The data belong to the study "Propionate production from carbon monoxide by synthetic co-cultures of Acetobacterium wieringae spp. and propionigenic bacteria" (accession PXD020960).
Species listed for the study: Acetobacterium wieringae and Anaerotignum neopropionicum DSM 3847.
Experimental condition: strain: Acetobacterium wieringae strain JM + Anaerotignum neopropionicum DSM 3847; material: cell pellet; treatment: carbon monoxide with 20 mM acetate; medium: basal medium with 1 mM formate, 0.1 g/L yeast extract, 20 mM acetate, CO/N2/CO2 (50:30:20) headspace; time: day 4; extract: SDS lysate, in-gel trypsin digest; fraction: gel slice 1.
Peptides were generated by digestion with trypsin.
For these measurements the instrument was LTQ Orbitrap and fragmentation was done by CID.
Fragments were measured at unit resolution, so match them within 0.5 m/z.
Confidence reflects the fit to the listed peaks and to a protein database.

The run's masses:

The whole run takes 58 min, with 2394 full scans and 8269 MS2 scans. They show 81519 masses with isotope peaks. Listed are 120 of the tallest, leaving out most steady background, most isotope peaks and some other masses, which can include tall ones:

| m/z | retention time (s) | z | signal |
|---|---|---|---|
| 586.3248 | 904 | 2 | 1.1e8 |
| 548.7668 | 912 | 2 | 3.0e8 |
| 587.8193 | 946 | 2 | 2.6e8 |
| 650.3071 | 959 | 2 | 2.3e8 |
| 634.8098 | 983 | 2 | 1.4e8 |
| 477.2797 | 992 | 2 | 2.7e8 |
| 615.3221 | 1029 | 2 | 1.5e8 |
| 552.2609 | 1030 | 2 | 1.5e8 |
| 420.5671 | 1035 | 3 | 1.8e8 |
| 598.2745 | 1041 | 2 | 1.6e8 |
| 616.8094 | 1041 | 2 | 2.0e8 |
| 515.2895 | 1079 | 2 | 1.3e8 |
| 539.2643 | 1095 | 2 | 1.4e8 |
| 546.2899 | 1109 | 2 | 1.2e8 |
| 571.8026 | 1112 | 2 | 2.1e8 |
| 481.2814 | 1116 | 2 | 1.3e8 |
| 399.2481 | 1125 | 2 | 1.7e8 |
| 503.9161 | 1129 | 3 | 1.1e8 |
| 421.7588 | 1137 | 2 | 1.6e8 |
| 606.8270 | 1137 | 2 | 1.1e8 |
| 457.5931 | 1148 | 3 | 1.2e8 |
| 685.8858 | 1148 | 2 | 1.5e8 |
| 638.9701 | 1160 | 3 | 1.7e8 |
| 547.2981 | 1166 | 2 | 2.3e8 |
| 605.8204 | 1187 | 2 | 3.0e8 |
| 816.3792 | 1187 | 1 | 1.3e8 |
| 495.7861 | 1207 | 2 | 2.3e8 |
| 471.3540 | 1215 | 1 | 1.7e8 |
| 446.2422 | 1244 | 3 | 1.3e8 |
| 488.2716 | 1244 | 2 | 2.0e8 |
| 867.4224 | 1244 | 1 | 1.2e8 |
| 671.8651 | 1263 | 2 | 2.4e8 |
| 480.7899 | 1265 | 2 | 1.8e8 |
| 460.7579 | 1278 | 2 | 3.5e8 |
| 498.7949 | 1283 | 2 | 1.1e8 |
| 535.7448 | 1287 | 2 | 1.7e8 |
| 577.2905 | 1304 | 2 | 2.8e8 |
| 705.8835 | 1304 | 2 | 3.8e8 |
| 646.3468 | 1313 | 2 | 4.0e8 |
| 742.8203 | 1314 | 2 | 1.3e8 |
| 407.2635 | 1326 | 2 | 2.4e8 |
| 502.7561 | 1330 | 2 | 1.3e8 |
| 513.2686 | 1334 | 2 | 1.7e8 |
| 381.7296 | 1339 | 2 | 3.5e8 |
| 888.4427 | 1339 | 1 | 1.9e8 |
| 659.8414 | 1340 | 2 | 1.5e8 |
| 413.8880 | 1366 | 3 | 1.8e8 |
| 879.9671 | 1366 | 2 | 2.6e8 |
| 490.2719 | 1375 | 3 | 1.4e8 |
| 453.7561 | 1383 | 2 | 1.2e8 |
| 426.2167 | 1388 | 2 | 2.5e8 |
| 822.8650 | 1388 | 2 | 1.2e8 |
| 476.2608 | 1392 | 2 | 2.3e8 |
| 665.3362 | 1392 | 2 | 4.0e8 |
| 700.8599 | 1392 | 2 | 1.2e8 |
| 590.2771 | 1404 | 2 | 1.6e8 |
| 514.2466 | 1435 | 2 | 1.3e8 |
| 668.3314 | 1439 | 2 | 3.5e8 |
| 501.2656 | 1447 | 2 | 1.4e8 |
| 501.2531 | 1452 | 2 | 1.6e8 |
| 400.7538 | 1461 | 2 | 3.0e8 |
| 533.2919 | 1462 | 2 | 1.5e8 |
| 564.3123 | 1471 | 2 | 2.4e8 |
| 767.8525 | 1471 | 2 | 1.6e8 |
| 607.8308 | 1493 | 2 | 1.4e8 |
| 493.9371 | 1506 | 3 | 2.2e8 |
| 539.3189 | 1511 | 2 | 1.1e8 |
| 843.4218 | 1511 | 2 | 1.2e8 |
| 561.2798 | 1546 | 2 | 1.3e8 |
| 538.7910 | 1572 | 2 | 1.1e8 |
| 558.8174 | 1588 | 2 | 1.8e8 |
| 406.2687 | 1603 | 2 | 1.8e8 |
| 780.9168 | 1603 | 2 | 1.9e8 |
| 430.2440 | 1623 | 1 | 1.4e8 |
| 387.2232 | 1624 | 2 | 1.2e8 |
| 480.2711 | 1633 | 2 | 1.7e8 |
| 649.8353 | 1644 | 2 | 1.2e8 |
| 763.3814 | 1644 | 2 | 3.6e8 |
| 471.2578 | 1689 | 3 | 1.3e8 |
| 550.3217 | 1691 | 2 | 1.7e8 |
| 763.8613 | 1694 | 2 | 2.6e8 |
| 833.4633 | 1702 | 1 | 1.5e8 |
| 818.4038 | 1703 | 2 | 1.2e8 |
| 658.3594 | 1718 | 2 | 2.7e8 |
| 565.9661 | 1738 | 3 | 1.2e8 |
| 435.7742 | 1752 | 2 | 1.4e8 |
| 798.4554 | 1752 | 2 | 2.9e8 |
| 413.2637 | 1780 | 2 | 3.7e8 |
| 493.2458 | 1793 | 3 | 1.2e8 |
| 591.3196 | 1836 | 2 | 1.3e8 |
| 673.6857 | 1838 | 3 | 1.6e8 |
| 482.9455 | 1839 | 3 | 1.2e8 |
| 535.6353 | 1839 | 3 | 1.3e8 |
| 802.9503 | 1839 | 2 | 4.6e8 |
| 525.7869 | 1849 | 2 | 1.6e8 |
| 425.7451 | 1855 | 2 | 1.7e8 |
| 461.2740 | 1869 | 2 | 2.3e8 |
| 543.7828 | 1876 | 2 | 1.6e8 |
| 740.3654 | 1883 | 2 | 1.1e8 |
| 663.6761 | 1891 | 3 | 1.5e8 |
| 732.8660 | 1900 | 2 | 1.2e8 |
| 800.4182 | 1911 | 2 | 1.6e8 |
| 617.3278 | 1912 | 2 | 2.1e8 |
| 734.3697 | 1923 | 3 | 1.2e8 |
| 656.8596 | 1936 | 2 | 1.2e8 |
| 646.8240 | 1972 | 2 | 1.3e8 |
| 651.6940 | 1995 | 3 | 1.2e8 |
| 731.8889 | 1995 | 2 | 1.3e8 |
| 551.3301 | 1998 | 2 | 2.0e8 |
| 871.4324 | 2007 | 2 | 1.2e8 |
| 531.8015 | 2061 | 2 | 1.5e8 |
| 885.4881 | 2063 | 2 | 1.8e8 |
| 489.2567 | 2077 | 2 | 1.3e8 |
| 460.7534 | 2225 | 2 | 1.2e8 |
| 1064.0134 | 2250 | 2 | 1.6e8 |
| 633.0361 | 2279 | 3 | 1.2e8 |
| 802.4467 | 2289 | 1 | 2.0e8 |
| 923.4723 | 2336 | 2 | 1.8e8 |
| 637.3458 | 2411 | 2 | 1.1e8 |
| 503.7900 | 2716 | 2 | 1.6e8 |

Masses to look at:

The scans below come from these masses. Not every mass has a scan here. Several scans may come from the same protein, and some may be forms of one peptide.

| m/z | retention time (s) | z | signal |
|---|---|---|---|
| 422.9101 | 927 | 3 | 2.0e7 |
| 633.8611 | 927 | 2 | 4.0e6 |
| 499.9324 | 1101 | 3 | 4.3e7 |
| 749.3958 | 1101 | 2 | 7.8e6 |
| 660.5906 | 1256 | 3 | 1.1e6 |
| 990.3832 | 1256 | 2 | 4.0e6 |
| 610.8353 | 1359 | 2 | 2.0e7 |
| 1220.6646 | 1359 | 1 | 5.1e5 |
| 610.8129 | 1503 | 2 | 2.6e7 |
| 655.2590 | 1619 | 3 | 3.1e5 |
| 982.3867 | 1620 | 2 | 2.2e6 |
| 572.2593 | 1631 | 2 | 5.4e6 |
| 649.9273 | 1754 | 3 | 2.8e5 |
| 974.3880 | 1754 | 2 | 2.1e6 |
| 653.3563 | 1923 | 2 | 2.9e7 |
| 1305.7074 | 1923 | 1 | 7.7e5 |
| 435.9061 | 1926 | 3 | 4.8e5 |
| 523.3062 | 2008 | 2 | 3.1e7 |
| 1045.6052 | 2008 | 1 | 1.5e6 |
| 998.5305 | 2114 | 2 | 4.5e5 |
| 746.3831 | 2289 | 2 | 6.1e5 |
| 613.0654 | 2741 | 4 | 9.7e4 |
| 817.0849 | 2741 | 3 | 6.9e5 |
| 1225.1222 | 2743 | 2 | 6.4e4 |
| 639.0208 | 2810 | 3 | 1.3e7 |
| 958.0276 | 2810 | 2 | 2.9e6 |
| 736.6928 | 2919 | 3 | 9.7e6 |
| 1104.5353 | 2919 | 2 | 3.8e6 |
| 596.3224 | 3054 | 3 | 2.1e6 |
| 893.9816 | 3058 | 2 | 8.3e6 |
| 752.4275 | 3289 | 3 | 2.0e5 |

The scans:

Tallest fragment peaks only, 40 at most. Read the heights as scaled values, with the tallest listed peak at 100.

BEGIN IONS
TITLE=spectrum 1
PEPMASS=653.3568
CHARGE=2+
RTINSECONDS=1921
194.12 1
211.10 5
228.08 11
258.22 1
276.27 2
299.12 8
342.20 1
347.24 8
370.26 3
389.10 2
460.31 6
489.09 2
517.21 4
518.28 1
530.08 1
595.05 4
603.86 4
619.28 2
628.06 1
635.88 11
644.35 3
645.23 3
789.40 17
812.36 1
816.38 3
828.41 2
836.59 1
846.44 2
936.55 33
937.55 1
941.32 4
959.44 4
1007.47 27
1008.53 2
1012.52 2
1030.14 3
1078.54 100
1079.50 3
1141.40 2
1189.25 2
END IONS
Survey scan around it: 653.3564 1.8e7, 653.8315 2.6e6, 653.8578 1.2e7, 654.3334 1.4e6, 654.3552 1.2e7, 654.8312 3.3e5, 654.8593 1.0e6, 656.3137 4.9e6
Best match: VQAAFESIIAEK (confidence 99%)
From: NADH-quinone oxidoreductase subunit NuoF (FXB42_01830, A0A5D0WX77)
Interpreted peaks:
m/z 211.10: b2-NH3
m/z 228.08: b2
m/z 299.12: b3
m/z 347.24: y3
m/z 370.26: b4
m/z 460.31: y4
m/z 517.21: b5
m/z 518.28: b5 M+1
m/z 603.86: y11²⁺
m/z 644.35: precursor-H2O²⁺
m/z 789.40: y7
m/z 828.41: b8-H2O
m/z 846.44: b8
m/z 936.55: y8
m/z 937.55: y8 M+1
m/z 959.44: b9
m/z 1007.47: y9
m/z 1008.53: y9 M+1
m/z 1012.52: b10-H2O
m/z 1078.54: y10
m/z 1079.50: y10 M+1

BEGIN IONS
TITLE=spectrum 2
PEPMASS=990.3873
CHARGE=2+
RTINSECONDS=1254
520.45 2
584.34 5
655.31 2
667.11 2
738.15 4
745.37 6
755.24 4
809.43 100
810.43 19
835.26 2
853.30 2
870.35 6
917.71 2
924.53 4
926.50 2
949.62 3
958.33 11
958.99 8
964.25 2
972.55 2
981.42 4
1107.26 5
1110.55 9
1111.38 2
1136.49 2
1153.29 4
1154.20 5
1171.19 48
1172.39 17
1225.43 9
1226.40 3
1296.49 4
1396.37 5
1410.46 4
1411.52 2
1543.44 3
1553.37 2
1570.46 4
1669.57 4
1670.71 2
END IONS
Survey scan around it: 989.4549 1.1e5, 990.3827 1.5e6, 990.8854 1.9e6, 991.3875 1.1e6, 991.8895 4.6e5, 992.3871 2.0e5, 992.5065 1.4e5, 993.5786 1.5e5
Best match: YM[+15.9949]VC[+57.0215]NADEGDPGAFM[+15.9949]DR (confidence 99%)
From: NADH-quinone oxidoreductase subunit NuoF (FXB42_01830, A0A5D0WX77)
Interpreted peaks:
m/z 584.34: y4
m/z 655.31: y5
m/z 667.11: b5-NH3
m/z 738.15: b6-NH3
m/z 755.24: b6
m/z 809.43: y7
m/z 810.43: y7 M+1
m/z 835.26: y15²⁺
m/z 853.30: b7-NH3
m/z 870.35: b7
m/z 924.53: y8
m/z 964.25: y9-NH3
m/z 1110.55: y10
m/z 1111.38: y10 M+1
m/z 1153.29: b10-H2O
m/z 1154.20: b10-NH3
m/z 1171.19: b10
m/z 1225.43: y11
m/z 1226.40: y11 M+1
m/z 1296.49: y12
m/z 1396.37: b13
m/z 1410.46: y13
m/z 1411.52: y13 M+1
m/z 1543.44: b14
m/z 1570.46: y14
m/z 1669.57: y15
m/z 1670.71: y15 M+1

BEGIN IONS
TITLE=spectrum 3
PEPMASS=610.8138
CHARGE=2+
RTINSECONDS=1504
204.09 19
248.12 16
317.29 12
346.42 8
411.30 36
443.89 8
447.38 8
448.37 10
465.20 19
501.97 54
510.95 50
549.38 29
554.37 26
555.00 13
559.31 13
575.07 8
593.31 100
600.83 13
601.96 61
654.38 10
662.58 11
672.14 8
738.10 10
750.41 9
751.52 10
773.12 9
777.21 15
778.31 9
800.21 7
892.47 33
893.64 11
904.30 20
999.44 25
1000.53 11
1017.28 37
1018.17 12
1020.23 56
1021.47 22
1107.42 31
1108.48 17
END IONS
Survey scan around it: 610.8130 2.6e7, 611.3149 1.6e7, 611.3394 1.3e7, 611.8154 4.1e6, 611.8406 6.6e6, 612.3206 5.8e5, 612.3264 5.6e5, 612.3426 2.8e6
Best match: ISQDDITMIGK (confidence 50%) or ISQDDLTMIGK (confidence 50%)
From: NADH-quinone oxidoreductase subunit NuoF (FXB42_01830, A0A5D0WX77)
Interpreted peaks, assuming the first:
m/z 204.09: y2
m/z 317.29: y3
m/z 443.89: b4
m/z 448.37: y4
m/z 510.95: y9²⁺
m/z 549.38: y5
m/z 554.37: y10²⁺
m/z 559.31: b5
m/z 601.96: precursor-H2O²⁺
m/z 654.38: b6-H2O
m/z 672.14: b6
m/z 773.12: b7
m/z 777.21: y7
m/z 778.31: y7 M+1
m/z 892.47: y8
m/z 893.64: y8 M+1
m/z 904.30: b8
m/z 999.44: b9-H2O
m/z 1000.53: b9-H2O M+1
m/z 1017.28: b9
m/z 1018.17: b9 M+1
m/z 1020.23: y9
m/z 1107.42: y10
m/z 1108.48: y10 M+1

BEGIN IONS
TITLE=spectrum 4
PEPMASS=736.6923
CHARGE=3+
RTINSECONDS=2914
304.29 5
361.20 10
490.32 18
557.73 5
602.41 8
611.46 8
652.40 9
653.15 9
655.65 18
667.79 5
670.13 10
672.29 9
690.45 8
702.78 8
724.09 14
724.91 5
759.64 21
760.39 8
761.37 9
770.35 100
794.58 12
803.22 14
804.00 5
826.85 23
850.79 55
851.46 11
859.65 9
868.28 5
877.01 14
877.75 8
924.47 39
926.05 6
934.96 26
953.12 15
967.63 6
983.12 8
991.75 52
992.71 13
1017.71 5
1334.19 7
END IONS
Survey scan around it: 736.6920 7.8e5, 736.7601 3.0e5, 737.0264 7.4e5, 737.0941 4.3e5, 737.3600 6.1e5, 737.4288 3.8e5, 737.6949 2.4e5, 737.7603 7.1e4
Best match: AGAGAFVC[+57.0215]GEETALIASLEGER (confidence 90%)
From: NADH-quinone oxidoreductase subunit NuoF (FXB42_01830, A0A5D0WX77)
Interpreted peaks:
m/z 304.29: y2
m/z 361.20: y3
m/z 490.32: y4
m/z 602.41: b13-H2O²⁺
m/z 611.46: b13²⁺
m/z 667.79: b14²⁺
m/z 672.29: y6-H2O
m/z 690.45: y6
m/z 759.64: b16²⁺
m/z 761.37: y7
m/z 794.58: b17-H2O²⁺
m/z 803.22: b17²⁺
m/z 850.79: b18-H2O²⁺
m/z 924.47: b19²⁺
m/z 953.12: b20²⁺
m/z 967.63: y18-H2O²⁺
m/z 1017.71: b21²⁺

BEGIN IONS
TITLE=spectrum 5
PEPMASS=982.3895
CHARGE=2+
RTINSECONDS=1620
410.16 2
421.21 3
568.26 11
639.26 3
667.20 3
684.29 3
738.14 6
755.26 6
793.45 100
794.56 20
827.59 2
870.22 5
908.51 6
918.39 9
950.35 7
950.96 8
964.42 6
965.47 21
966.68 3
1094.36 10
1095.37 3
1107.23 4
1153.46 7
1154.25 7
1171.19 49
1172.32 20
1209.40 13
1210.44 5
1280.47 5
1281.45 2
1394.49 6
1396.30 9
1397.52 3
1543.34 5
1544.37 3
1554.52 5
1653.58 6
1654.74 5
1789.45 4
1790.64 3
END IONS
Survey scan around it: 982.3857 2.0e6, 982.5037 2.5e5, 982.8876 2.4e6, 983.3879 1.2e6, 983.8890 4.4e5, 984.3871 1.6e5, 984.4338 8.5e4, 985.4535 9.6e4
Compared with scan 2, the neutral mass is about 16.00 Da lighter. The peaks in common include that scan's b6, b7, b10 and b13. Shifted by that mass: scan 2's y4 to 568.26, y5 to 639.26, y7 to 793.45, y10 to 1094.36, y11 to 1209.40.
Best match: YM[+15.9949]VC[+57.0215]NADEGDPGAFMDR (confidence 99%)
From: NADH-quinone oxidoreductase subunit NuoF (FXB42_01830, A0A5D0WX77)
Interpreted peaks:
m/z 410.16: b3
m/z 421.21: y3
m/z 568.26: y4
m/z 639.26: y5
m/z 667.20: b5-NH3
m/z 684.29: b5
m/z 738.14: b6-NH3
m/z 755.26: b6
m/z 793.45: y7
m/z 794.56: y7 M+1
m/z 870.22: b7
m/z 965.47: y9
m/z 1094.36: y10
m/z 1095.37: y10 M+1
m/z 1153.46: b10-H2O
m/z 1171.19: b10
m/z 1172.32: b10 M+1
m/z 1209.40: y11
m/z 1210.44: y11 M+1
m/z 1280.47: y12
m/z 1281.45: y12 M+1
m/z 1394.49: y13
m/z 1396.30: b13
m/z 1554.52: y14
m/z 1653.58: y15
m/z 1654.74: y15 M+1
m/z 1789.45: b16
m/z 1790.64: b16 M+1

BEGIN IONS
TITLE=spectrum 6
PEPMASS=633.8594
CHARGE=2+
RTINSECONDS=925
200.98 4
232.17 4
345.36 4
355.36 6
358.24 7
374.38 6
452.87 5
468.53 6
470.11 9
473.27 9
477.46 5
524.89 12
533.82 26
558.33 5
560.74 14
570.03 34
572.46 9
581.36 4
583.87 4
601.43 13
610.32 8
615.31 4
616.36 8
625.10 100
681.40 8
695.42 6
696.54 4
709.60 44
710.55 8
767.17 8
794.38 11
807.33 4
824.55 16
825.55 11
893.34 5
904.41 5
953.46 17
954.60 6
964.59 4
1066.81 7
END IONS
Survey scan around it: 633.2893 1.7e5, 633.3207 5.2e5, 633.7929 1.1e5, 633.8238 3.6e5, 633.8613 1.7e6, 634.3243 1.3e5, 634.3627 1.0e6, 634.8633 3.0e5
Best match: SIIEDHVVARK (confidence 99%)
From: NADH-quinone oxidoreductase subunit NuoF (FXB42_01830, A0A5D0WX77)
Interpreted peaks:
m/z 355.36: y6²⁺
m/z 374.38: y3
m/z 473.27: y4
m/z 477.46: y8²⁺
m/z 524.89: y9-H2O²⁺
m/z 533.82: y9²⁺
m/z 558.33: b5
m/z 560.74: b10²⁺
m/z 572.46: y5
m/z 625.10: precursor-H2O²⁺
m/z 695.42: b6
m/z 709.60: y6
m/z 710.55: y6 M+1
m/z 794.38: b7
m/z 824.55: y7
m/z 825.55: y7 M+1
m/z 953.46: y8
m/z 954.60: y8 M+1
m/z 964.59: b9
m/z 1066.81: y9

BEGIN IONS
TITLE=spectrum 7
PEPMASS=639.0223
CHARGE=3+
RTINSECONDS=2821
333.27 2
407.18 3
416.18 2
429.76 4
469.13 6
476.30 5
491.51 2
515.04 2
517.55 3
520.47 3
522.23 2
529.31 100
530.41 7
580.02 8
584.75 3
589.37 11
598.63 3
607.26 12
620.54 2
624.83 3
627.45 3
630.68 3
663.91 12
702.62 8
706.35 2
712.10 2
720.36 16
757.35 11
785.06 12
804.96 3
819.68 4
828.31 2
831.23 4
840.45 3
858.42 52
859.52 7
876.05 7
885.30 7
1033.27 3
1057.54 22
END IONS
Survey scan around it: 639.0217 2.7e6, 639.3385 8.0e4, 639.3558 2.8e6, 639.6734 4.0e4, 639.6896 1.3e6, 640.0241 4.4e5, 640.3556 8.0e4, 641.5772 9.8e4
Best match: KC[+57.0215]LLELTPEEIIETVK (confidence 99%)
From: NADH-quinone oxidoreductase subunit NuoF (FXB42_01830, A0A5D0WX77)
Interpreted peaks:
m/z 416.18: y7²⁺
m/z 429.76: b7²⁺
m/z 476.30: y4
m/z 529.31: y9²⁺
m/z 580.02: y10²⁺
m/z 589.37: y5
m/z 607.26: b10²⁺
m/z 663.91: b11²⁺
m/z 720.36: b12²⁺
m/z 757.35: b6 or y13²⁺
m/z 785.06: b13²⁺
m/z 840.45: b7-H2O
m/z 858.42: b7
m/z 859.52: b7 M+1
m/z 1057.54: y9

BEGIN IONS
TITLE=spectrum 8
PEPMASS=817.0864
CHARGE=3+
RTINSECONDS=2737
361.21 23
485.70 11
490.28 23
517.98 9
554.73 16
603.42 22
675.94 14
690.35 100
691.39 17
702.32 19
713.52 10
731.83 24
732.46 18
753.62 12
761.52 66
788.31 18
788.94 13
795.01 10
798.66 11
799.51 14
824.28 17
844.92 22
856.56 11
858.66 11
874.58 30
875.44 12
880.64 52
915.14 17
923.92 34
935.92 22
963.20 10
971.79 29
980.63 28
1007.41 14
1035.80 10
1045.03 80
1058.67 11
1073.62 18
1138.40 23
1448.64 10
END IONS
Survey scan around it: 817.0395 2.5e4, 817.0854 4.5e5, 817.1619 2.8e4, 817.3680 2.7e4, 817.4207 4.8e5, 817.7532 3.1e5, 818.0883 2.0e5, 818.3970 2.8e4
Against scan 4, the neutral mass is about 241.18 Da heavier. Recurring here: that scan's y3, y4, y6 and y7. Moved by the same mass, divided by the ion's charge: scan 4's b13²⁺ to 731.83 (b15²⁺ here), b14²⁺ to 788.31 (b16²⁺ here), b16²⁺ to 880.64 (b18²⁺ here), b17²⁺ to 923.92 (b19²⁺ here), b19²⁺ to 1045.03 (b21²⁺ here).
Best match: IKAGAGAFVC[+57.0215]GEETALIASLEGER (confidence 90%)
From: NADH-quinone oxidoreductase subunit NuoF (FXB42_01830, A0A5D0WX77)
Interpreted peaks:
m/z 361.21: y3
m/z 490.28: y4
m/z 603.42: y5
m/z 690.35: y6
m/z 691.39: y6 M+1
m/z 731.83: b15²⁺
m/z 761.52: y7
m/z 788.31: b16²⁺
m/z 844.92: b17²⁺
m/z 856.56: y8-H2O
m/z 858.66: y16-H2O²⁺
m/z 874.58: y8
m/z 875.44: y8 M+1
m/z 880.64: b18²⁺
m/z 915.14: b19-H2O²⁺
m/z 923.92: b19²⁺
m/z 971.79: b20-H2O²⁺
m/z 980.63: b20²⁺
m/z 1045.03: b21²⁺
m/z 1058.67: y10
m/z 1073.62: b22²⁺
m/z 1138.40: b23²⁺

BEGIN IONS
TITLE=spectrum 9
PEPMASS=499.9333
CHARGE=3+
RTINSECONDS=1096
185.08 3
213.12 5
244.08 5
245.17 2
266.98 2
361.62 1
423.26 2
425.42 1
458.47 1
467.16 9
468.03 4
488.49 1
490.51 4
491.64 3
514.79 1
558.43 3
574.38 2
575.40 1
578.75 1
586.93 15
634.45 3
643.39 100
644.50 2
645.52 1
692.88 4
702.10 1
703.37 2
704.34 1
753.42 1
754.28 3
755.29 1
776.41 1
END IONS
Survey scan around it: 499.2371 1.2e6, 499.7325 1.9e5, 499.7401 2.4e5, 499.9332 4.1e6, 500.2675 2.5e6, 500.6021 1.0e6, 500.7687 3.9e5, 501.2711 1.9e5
Best match: IVIGSGSC[+57.0215]GIAAGAHK (confidence 90%)
From: NADH-quinone oxidoreductase subunit NuoF (FXB42_01830, A0A5D0WX77)
Interpreted peaks:
m/z 185.08: a2
m/z 213.12: b2
m/z 558.43: y12²⁺
m/z 586.93: y13²⁺
m/z 634.45: y14-H2O²⁺
m/z 643.39: y14²⁺
m/z 692.88: y15²⁺

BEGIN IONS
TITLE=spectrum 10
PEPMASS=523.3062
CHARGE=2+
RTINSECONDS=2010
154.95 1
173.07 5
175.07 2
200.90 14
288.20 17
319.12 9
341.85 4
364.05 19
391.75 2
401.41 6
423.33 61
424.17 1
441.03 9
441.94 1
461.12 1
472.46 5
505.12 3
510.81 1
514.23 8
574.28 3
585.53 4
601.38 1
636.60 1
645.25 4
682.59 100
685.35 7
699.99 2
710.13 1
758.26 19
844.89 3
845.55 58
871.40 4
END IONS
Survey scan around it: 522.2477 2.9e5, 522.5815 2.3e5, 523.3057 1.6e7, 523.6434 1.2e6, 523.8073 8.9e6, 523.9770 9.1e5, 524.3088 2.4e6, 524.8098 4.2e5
Best match: AEYPLAIIR (confidence 99%)
From: NADH-quinone oxidoreductase subunit NuoF (FXB42_01830, A0A5D0WX77)
Interpreted peaks:
m/z 173.07: a2
m/z 175.07: y1
m/z 200.90: b2
m/z 288.20: y2
m/z 341.85: y6²⁺
m/z 364.05: b3
m/z 401.41: y3
m/z 423.33: y7²⁺
m/z 472.46: y4
m/z 514.23: precursor-H2O²⁺
m/z 574.28: b5
m/z 585.53: y5
m/z 645.25: b6
m/z 682.59: y6
m/z 758.26: b7
m/z 845.55: y7
m/z 871.40: b8

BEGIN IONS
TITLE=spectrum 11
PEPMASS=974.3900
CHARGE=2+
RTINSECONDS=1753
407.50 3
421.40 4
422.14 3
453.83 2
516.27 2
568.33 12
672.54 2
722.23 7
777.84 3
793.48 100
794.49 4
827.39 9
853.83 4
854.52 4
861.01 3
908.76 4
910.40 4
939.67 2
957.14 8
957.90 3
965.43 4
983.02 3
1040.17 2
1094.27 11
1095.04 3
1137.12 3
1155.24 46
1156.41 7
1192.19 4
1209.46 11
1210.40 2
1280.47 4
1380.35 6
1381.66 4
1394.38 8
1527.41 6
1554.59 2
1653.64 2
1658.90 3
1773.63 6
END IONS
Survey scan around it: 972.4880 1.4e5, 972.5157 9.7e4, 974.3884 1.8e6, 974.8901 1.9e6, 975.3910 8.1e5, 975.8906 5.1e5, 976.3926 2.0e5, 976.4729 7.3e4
Against scan 5, the neutral mass is about 16.00 Da lighter. Shared peaks include scan 5's y4, y7, y10, y11, y12, y13, y14 and y15. Shifted by that mass: that scan's b7 to 854.52, b10 to 1155.24, b13 to 1380.35, b16 to 1773.63.
Best match: YMVC[+57.0215]NADEGDPGAFMDR (confidence 99%)
From: NADH-quinone oxidoreductase subunit NuoF (FXB42_01830, A0A5D0WX77)
Interpreted peaks:
m/z 421.40: y3
m/z 568.33: y4
m/z 722.23: b6-NH3
m/z 777.84: y14²⁺
m/z 793.48: y7
m/z 794.49: y7 M+1
m/z 827.39: y15²⁺
m/z 854.52: b7
m/z 1040.17: b9
m/z 1094.27: y10
m/z 1155.24: b10
m/z 1156.41: b10 M+1
m/z 1209.46: y11
m/z 1210.40: y11 M+1
m/z 1280.47: y12
m/z 1380.35: b13
m/z 1394.38: y13
m/z 1527.41: b14
m/z 1554.59: y14
m/z 1653.64: y15
m/z 1773.63: b16

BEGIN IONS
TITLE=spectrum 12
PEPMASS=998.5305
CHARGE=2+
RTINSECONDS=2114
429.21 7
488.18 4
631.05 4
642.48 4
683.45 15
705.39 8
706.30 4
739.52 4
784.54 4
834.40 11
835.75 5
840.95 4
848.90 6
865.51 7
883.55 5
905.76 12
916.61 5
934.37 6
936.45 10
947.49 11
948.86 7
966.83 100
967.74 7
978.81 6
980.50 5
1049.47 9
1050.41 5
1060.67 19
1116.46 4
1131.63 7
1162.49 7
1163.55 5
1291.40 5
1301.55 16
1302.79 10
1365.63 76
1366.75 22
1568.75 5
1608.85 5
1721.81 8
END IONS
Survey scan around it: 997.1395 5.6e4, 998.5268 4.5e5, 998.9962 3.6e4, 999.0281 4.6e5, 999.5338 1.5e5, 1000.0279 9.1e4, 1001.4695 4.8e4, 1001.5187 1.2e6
Best match: SVLESDPHALIEGM[+15.9949]LIGAK (confidence 99%)
From: NADH-quinone oxidoreductase subunit NuoF (FXB42_01830, A0A5D0WX77)
Interpreted peaks:
m/z 429.21: b4
m/z 488.18: a5
m/z 683.45: y13²⁺
m/z 705.39: y7
m/z 706.30: y7 M+1
m/z 784.54: y15²⁺
m/z 834.40: y8
m/z 848.90: y16²⁺
m/z 865.51: b8
m/z 905.76: y17²⁺
m/z 936.45: b9
m/z 947.49: y9
m/z 1049.47: b10
m/z 1050.41: b10 M+1
m/z 1060.67: y10
m/z 1131.63: y11
m/z 1162.49: b11
m/z 1163.55: b11 M+1
m/z 1365.63: y13
m/z 1366.75: y13 M+1
m/z 1608.85: b15
m/z 1721.81: b16

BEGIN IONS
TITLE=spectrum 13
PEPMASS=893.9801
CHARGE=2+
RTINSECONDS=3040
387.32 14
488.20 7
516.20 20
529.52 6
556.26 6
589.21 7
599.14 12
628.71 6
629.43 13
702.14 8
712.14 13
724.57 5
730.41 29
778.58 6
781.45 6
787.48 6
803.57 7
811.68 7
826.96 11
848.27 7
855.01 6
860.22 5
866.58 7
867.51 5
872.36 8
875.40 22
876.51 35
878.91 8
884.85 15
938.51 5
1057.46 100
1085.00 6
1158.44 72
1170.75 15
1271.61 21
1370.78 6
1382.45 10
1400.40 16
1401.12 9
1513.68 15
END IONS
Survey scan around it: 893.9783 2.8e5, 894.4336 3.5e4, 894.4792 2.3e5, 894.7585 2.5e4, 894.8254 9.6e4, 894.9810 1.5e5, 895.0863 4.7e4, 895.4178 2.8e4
Relative to scan 7, this peptide measures about 128.10 Da lighter. Shared peaks include that scan's y5, y9 and y9²⁺. Moved by the same mass: scan 7's b7 to 730.41 (b6 here).
Best match: C[+57.0215]LLELTPEEIIETVK (confidence 99%)
From: NADH-quinone oxidoreductase subunit NuoF (FXB42_01830, A0A5D0WX77)
Interpreted peaks:
m/z 387.32: b3
m/z 488.20: a4
m/z 516.20: b4
m/z 529.52: y9²⁺
m/z 589.21: y5
m/z 629.43: b5
m/z 702.14: y6 or a6
m/z 712.14: b6-H2O
m/z 730.41: b6
m/z 884.85: precursor-H2O²⁺
m/z 938.51: b8-H2O
m/z 1057.46: y9
m/z 1158.44: y10
m/z 1271.61: y11
m/z 1400.40: y12
m/z 1513.68: y13

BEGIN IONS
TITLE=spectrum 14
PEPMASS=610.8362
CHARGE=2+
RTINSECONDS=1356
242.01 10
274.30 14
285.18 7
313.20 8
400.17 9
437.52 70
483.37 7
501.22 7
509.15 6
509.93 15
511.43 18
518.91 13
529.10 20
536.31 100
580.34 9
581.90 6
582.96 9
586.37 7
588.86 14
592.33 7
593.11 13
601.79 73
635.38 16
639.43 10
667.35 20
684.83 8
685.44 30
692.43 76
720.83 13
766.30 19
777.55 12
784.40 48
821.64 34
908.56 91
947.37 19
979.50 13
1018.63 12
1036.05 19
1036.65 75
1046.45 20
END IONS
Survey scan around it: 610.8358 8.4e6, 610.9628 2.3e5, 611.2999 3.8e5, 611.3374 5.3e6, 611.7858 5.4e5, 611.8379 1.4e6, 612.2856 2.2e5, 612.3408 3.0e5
Best match: AIGASEGVVYVR (confidence 99%)
From: NADH-quinone oxidoreductase subunit NuoF (FXB42_01830, A0A5D0WX77)
Interpreted peaks:
m/z 242.01: b3
m/z 274.30: y2
m/z 285.18: a4
m/z 313.20: b4
m/z 400.17: b5
m/z 437.52: y3
m/z 501.22: a6
m/z 509.93: y10-H2O²⁺
m/z 518.91: y10²⁺
m/z 529.10: b6
m/z 536.31: y4
m/z 586.37: b7
m/z 601.79: precursor-H2O²⁺
m/z 635.38: y5
m/z 667.35: b8-H2O
m/z 685.44: b8
m/z 692.43: y6
m/z 766.30: b9-H2O
m/z 784.40: b9
m/z 821.64: y7
m/z 908.56: y8
m/z 947.37: b10
m/z 979.50: y9
m/z 1018.63: a11 or y10-H2O
m/z 1036.65: y10
m/z 1046.45: b11

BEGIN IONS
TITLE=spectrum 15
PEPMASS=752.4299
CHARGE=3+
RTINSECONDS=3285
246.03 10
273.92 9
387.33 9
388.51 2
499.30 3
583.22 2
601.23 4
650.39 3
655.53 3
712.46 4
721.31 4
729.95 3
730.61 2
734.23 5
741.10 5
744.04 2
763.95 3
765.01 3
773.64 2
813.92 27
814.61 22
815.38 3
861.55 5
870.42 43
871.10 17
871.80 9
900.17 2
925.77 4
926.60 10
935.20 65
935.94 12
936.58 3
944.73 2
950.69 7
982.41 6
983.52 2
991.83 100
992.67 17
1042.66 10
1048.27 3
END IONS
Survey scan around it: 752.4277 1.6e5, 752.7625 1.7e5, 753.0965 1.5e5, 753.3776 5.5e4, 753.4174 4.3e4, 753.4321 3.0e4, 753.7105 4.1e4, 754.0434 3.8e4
Best match: C[+57.0215]LLELTPEEIIETVKVAGLK (confidence 90%)
From: NADH-quinone oxidoreductase subunit NuoF (FXB42_01830, A0A5D0WX77)
Interpreted peaks:
m/z 246.03: a2
m/z 273.92: b2
m/z 387.33: b3
m/z 388.51: b3 M+1
m/z 601.23: a5
m/z 650.39: y12²⁺
m/z 813.92: y15²⁺
m/z 870.42: y16²⁺
m/z 935.20: y17²⁺
m/z 991.83: y18²⁺
m/z 1048.27: y19²⁺

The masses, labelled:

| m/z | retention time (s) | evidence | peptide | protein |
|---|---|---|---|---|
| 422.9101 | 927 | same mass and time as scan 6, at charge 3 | SIIEDHVVARK | NADH-quinone oxidoreductase subunit NuoF (A0A5D0WX77) |
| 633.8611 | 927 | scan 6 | SIIEDHVVARK | NADH-quinone oxidoreductase subunit NuoF (A0A5D0WX77) |
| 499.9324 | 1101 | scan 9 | IVIGSGSC[+57.0215]GIAAGAHK | NADH-quinone oxidoreductase subunit NuoF (A0A5D0WX77) |
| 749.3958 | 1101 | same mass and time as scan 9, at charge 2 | IVIGSGSC[+57.0215]GIAAGAHK | NADH-quinone oxidoreductase subunit NuoF (A0A5D0WX77) |
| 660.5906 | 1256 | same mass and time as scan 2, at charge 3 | YM[+15.9949]VC[+57.0215]NADEGDPGAFM[+15.9949]DR | NADH-quinone oxidoreductase subunit NuoF (A0A5D0WX77) |
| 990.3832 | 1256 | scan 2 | YM[+15.9949]VC[+57.0215]NADEGDPGAFM[+15.9949]DR | NADH-quinone oxidoreductase subunit NuoF (A0A5D0WX77) |
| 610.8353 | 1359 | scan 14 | AIGASEGVVYVR | NADH-quinone oxidoreductase subunit NuoF (A0A5D0WX77) |
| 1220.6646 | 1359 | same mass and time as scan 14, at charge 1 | AIGASEGVVYVR | NADH-quinone oxidoreductase subunit NuoF (A0A5D0WX77) |
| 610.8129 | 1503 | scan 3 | ISQDDITMIGK (I or L uncertain) | NADH-quinone oxidoreductase subunit NuoF (A0A5D0WX77) |
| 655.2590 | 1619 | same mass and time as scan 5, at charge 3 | YM[+15.9949]VC[+57.0215]NADEGDPGAFMDR | NADH-quinone oxidoreductase subunit NuoF (A0A5D0WX77) |
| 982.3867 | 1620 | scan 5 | YM[+15.9949]VC[+57.0215]NADEGDPGAFMDR | NADH-quinone oxidoreductase subunit NuoF (A0A5D0WX77) |
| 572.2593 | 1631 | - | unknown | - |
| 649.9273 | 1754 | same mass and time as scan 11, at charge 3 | YMVC[+57.0215]NADEGDPGAFMDR | NADH-quinone oxidoreductase subunit NuoF (A0A5D0WX77) |
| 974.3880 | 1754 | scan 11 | YMVC[+57.0215]NADEGDPGAFMDR | NADH-quinone oxidoreductase subunit NuoF (A0A5D0WX77) |
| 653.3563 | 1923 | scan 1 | VQAAFESIIAEK | NADH-quinone oxidoreductase subunit NuoF (A0A5D0WX77) |
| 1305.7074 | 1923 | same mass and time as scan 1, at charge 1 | VQAAFESIIAEK | NADH-quinone oxidoreductase subunit NuoF (A0A5D0WX77) |
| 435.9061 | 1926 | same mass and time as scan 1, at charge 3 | VQAAFESIIAEK | NADH-quinone oxidoreductase subunit NuoF (A0A5D0WX77) |
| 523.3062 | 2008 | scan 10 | AEYPLAIIR | NADH-quinone oxidoreductase subunit NuoF (A0A5D0WX77) |
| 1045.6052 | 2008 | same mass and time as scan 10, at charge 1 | AEYPLAIIR | NADH-quinone oxidoreductase subunit NuoF (A0A5D0WX77) |
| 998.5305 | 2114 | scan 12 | SVLESDPHALIEGM[+15.9949]LIGAK | NADH-quinone oxidoreductase subunit NuoF (A0A5D0WX77) |
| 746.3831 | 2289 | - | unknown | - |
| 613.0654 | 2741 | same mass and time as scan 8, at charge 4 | IKAGAGAFVC[+57.0215]GEETALIASLEGER | NADH-quinone oxidoreductase subunit NuoF (A0A5D0WX77) |
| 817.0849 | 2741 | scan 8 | IKAGAGAFVC[+57.0215]GEETALIASLEGER | NADH-quinone oxidoreductase subunit NuoF (A0A5D0WX77) |
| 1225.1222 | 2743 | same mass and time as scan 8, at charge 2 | IKAGAGAFVC[+57.0215]GEETALIASLEGER | NADH-quinone oxidoreductase subunit NuoF (A0A5D0WX77) |
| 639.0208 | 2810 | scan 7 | KC[+57.0215]LLELTPEEIIETVK | NADH-quinone oxidoreductase subunit NuoF (A0A5D0WX77) |
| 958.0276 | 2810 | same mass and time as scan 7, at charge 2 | KC[+57.0215]LLELTPEEIIETVK | NADH-quinone oxidoreductase subunit NuoF (A0A5D0WX77) |
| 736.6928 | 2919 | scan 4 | AGAGAFVC[+57.0215]GEETALIASLEGER | NADH-quinone oxidoreductase subunit NuoF (A0A5D0WX77) |
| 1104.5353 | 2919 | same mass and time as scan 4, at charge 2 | AGAGAFVC[+57.0215]GEETALIASLEGER | NADH-quinone oxidoreductase subunit NuoF (A0A5D0WX77) |
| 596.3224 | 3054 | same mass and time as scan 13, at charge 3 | C[+57.0215]LLELTPEEIIETVK | NADH-quinone oxidoreductase subunit NuoF (A0A5D0WX77) |
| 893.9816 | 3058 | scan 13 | C[+57.0215]LLELTPEEIIETVK | NADH-quinone oxidoreductase subunit NuoF (A0A5D0WX77) |
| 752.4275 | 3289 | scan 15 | C[+57.0215]LLELTPEEIIETVKVAGLK | NADH-quinone oxidoreductase subunit NuoF (A0A5D0WX77) |

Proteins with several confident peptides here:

- Scans 1, 2, 3, 4, 5, 6, 7, 8, 9, 10, 11, 12, 13, 14 and 15: 13 peptides of NADH-quinone oxidoreductase subunit NuoF (FXB42_01830, A0A5D0WX77). These scans cover residues 3-30, 73-83, 90-100, 131-151, 176-232 and 261-284 of its 583 residues.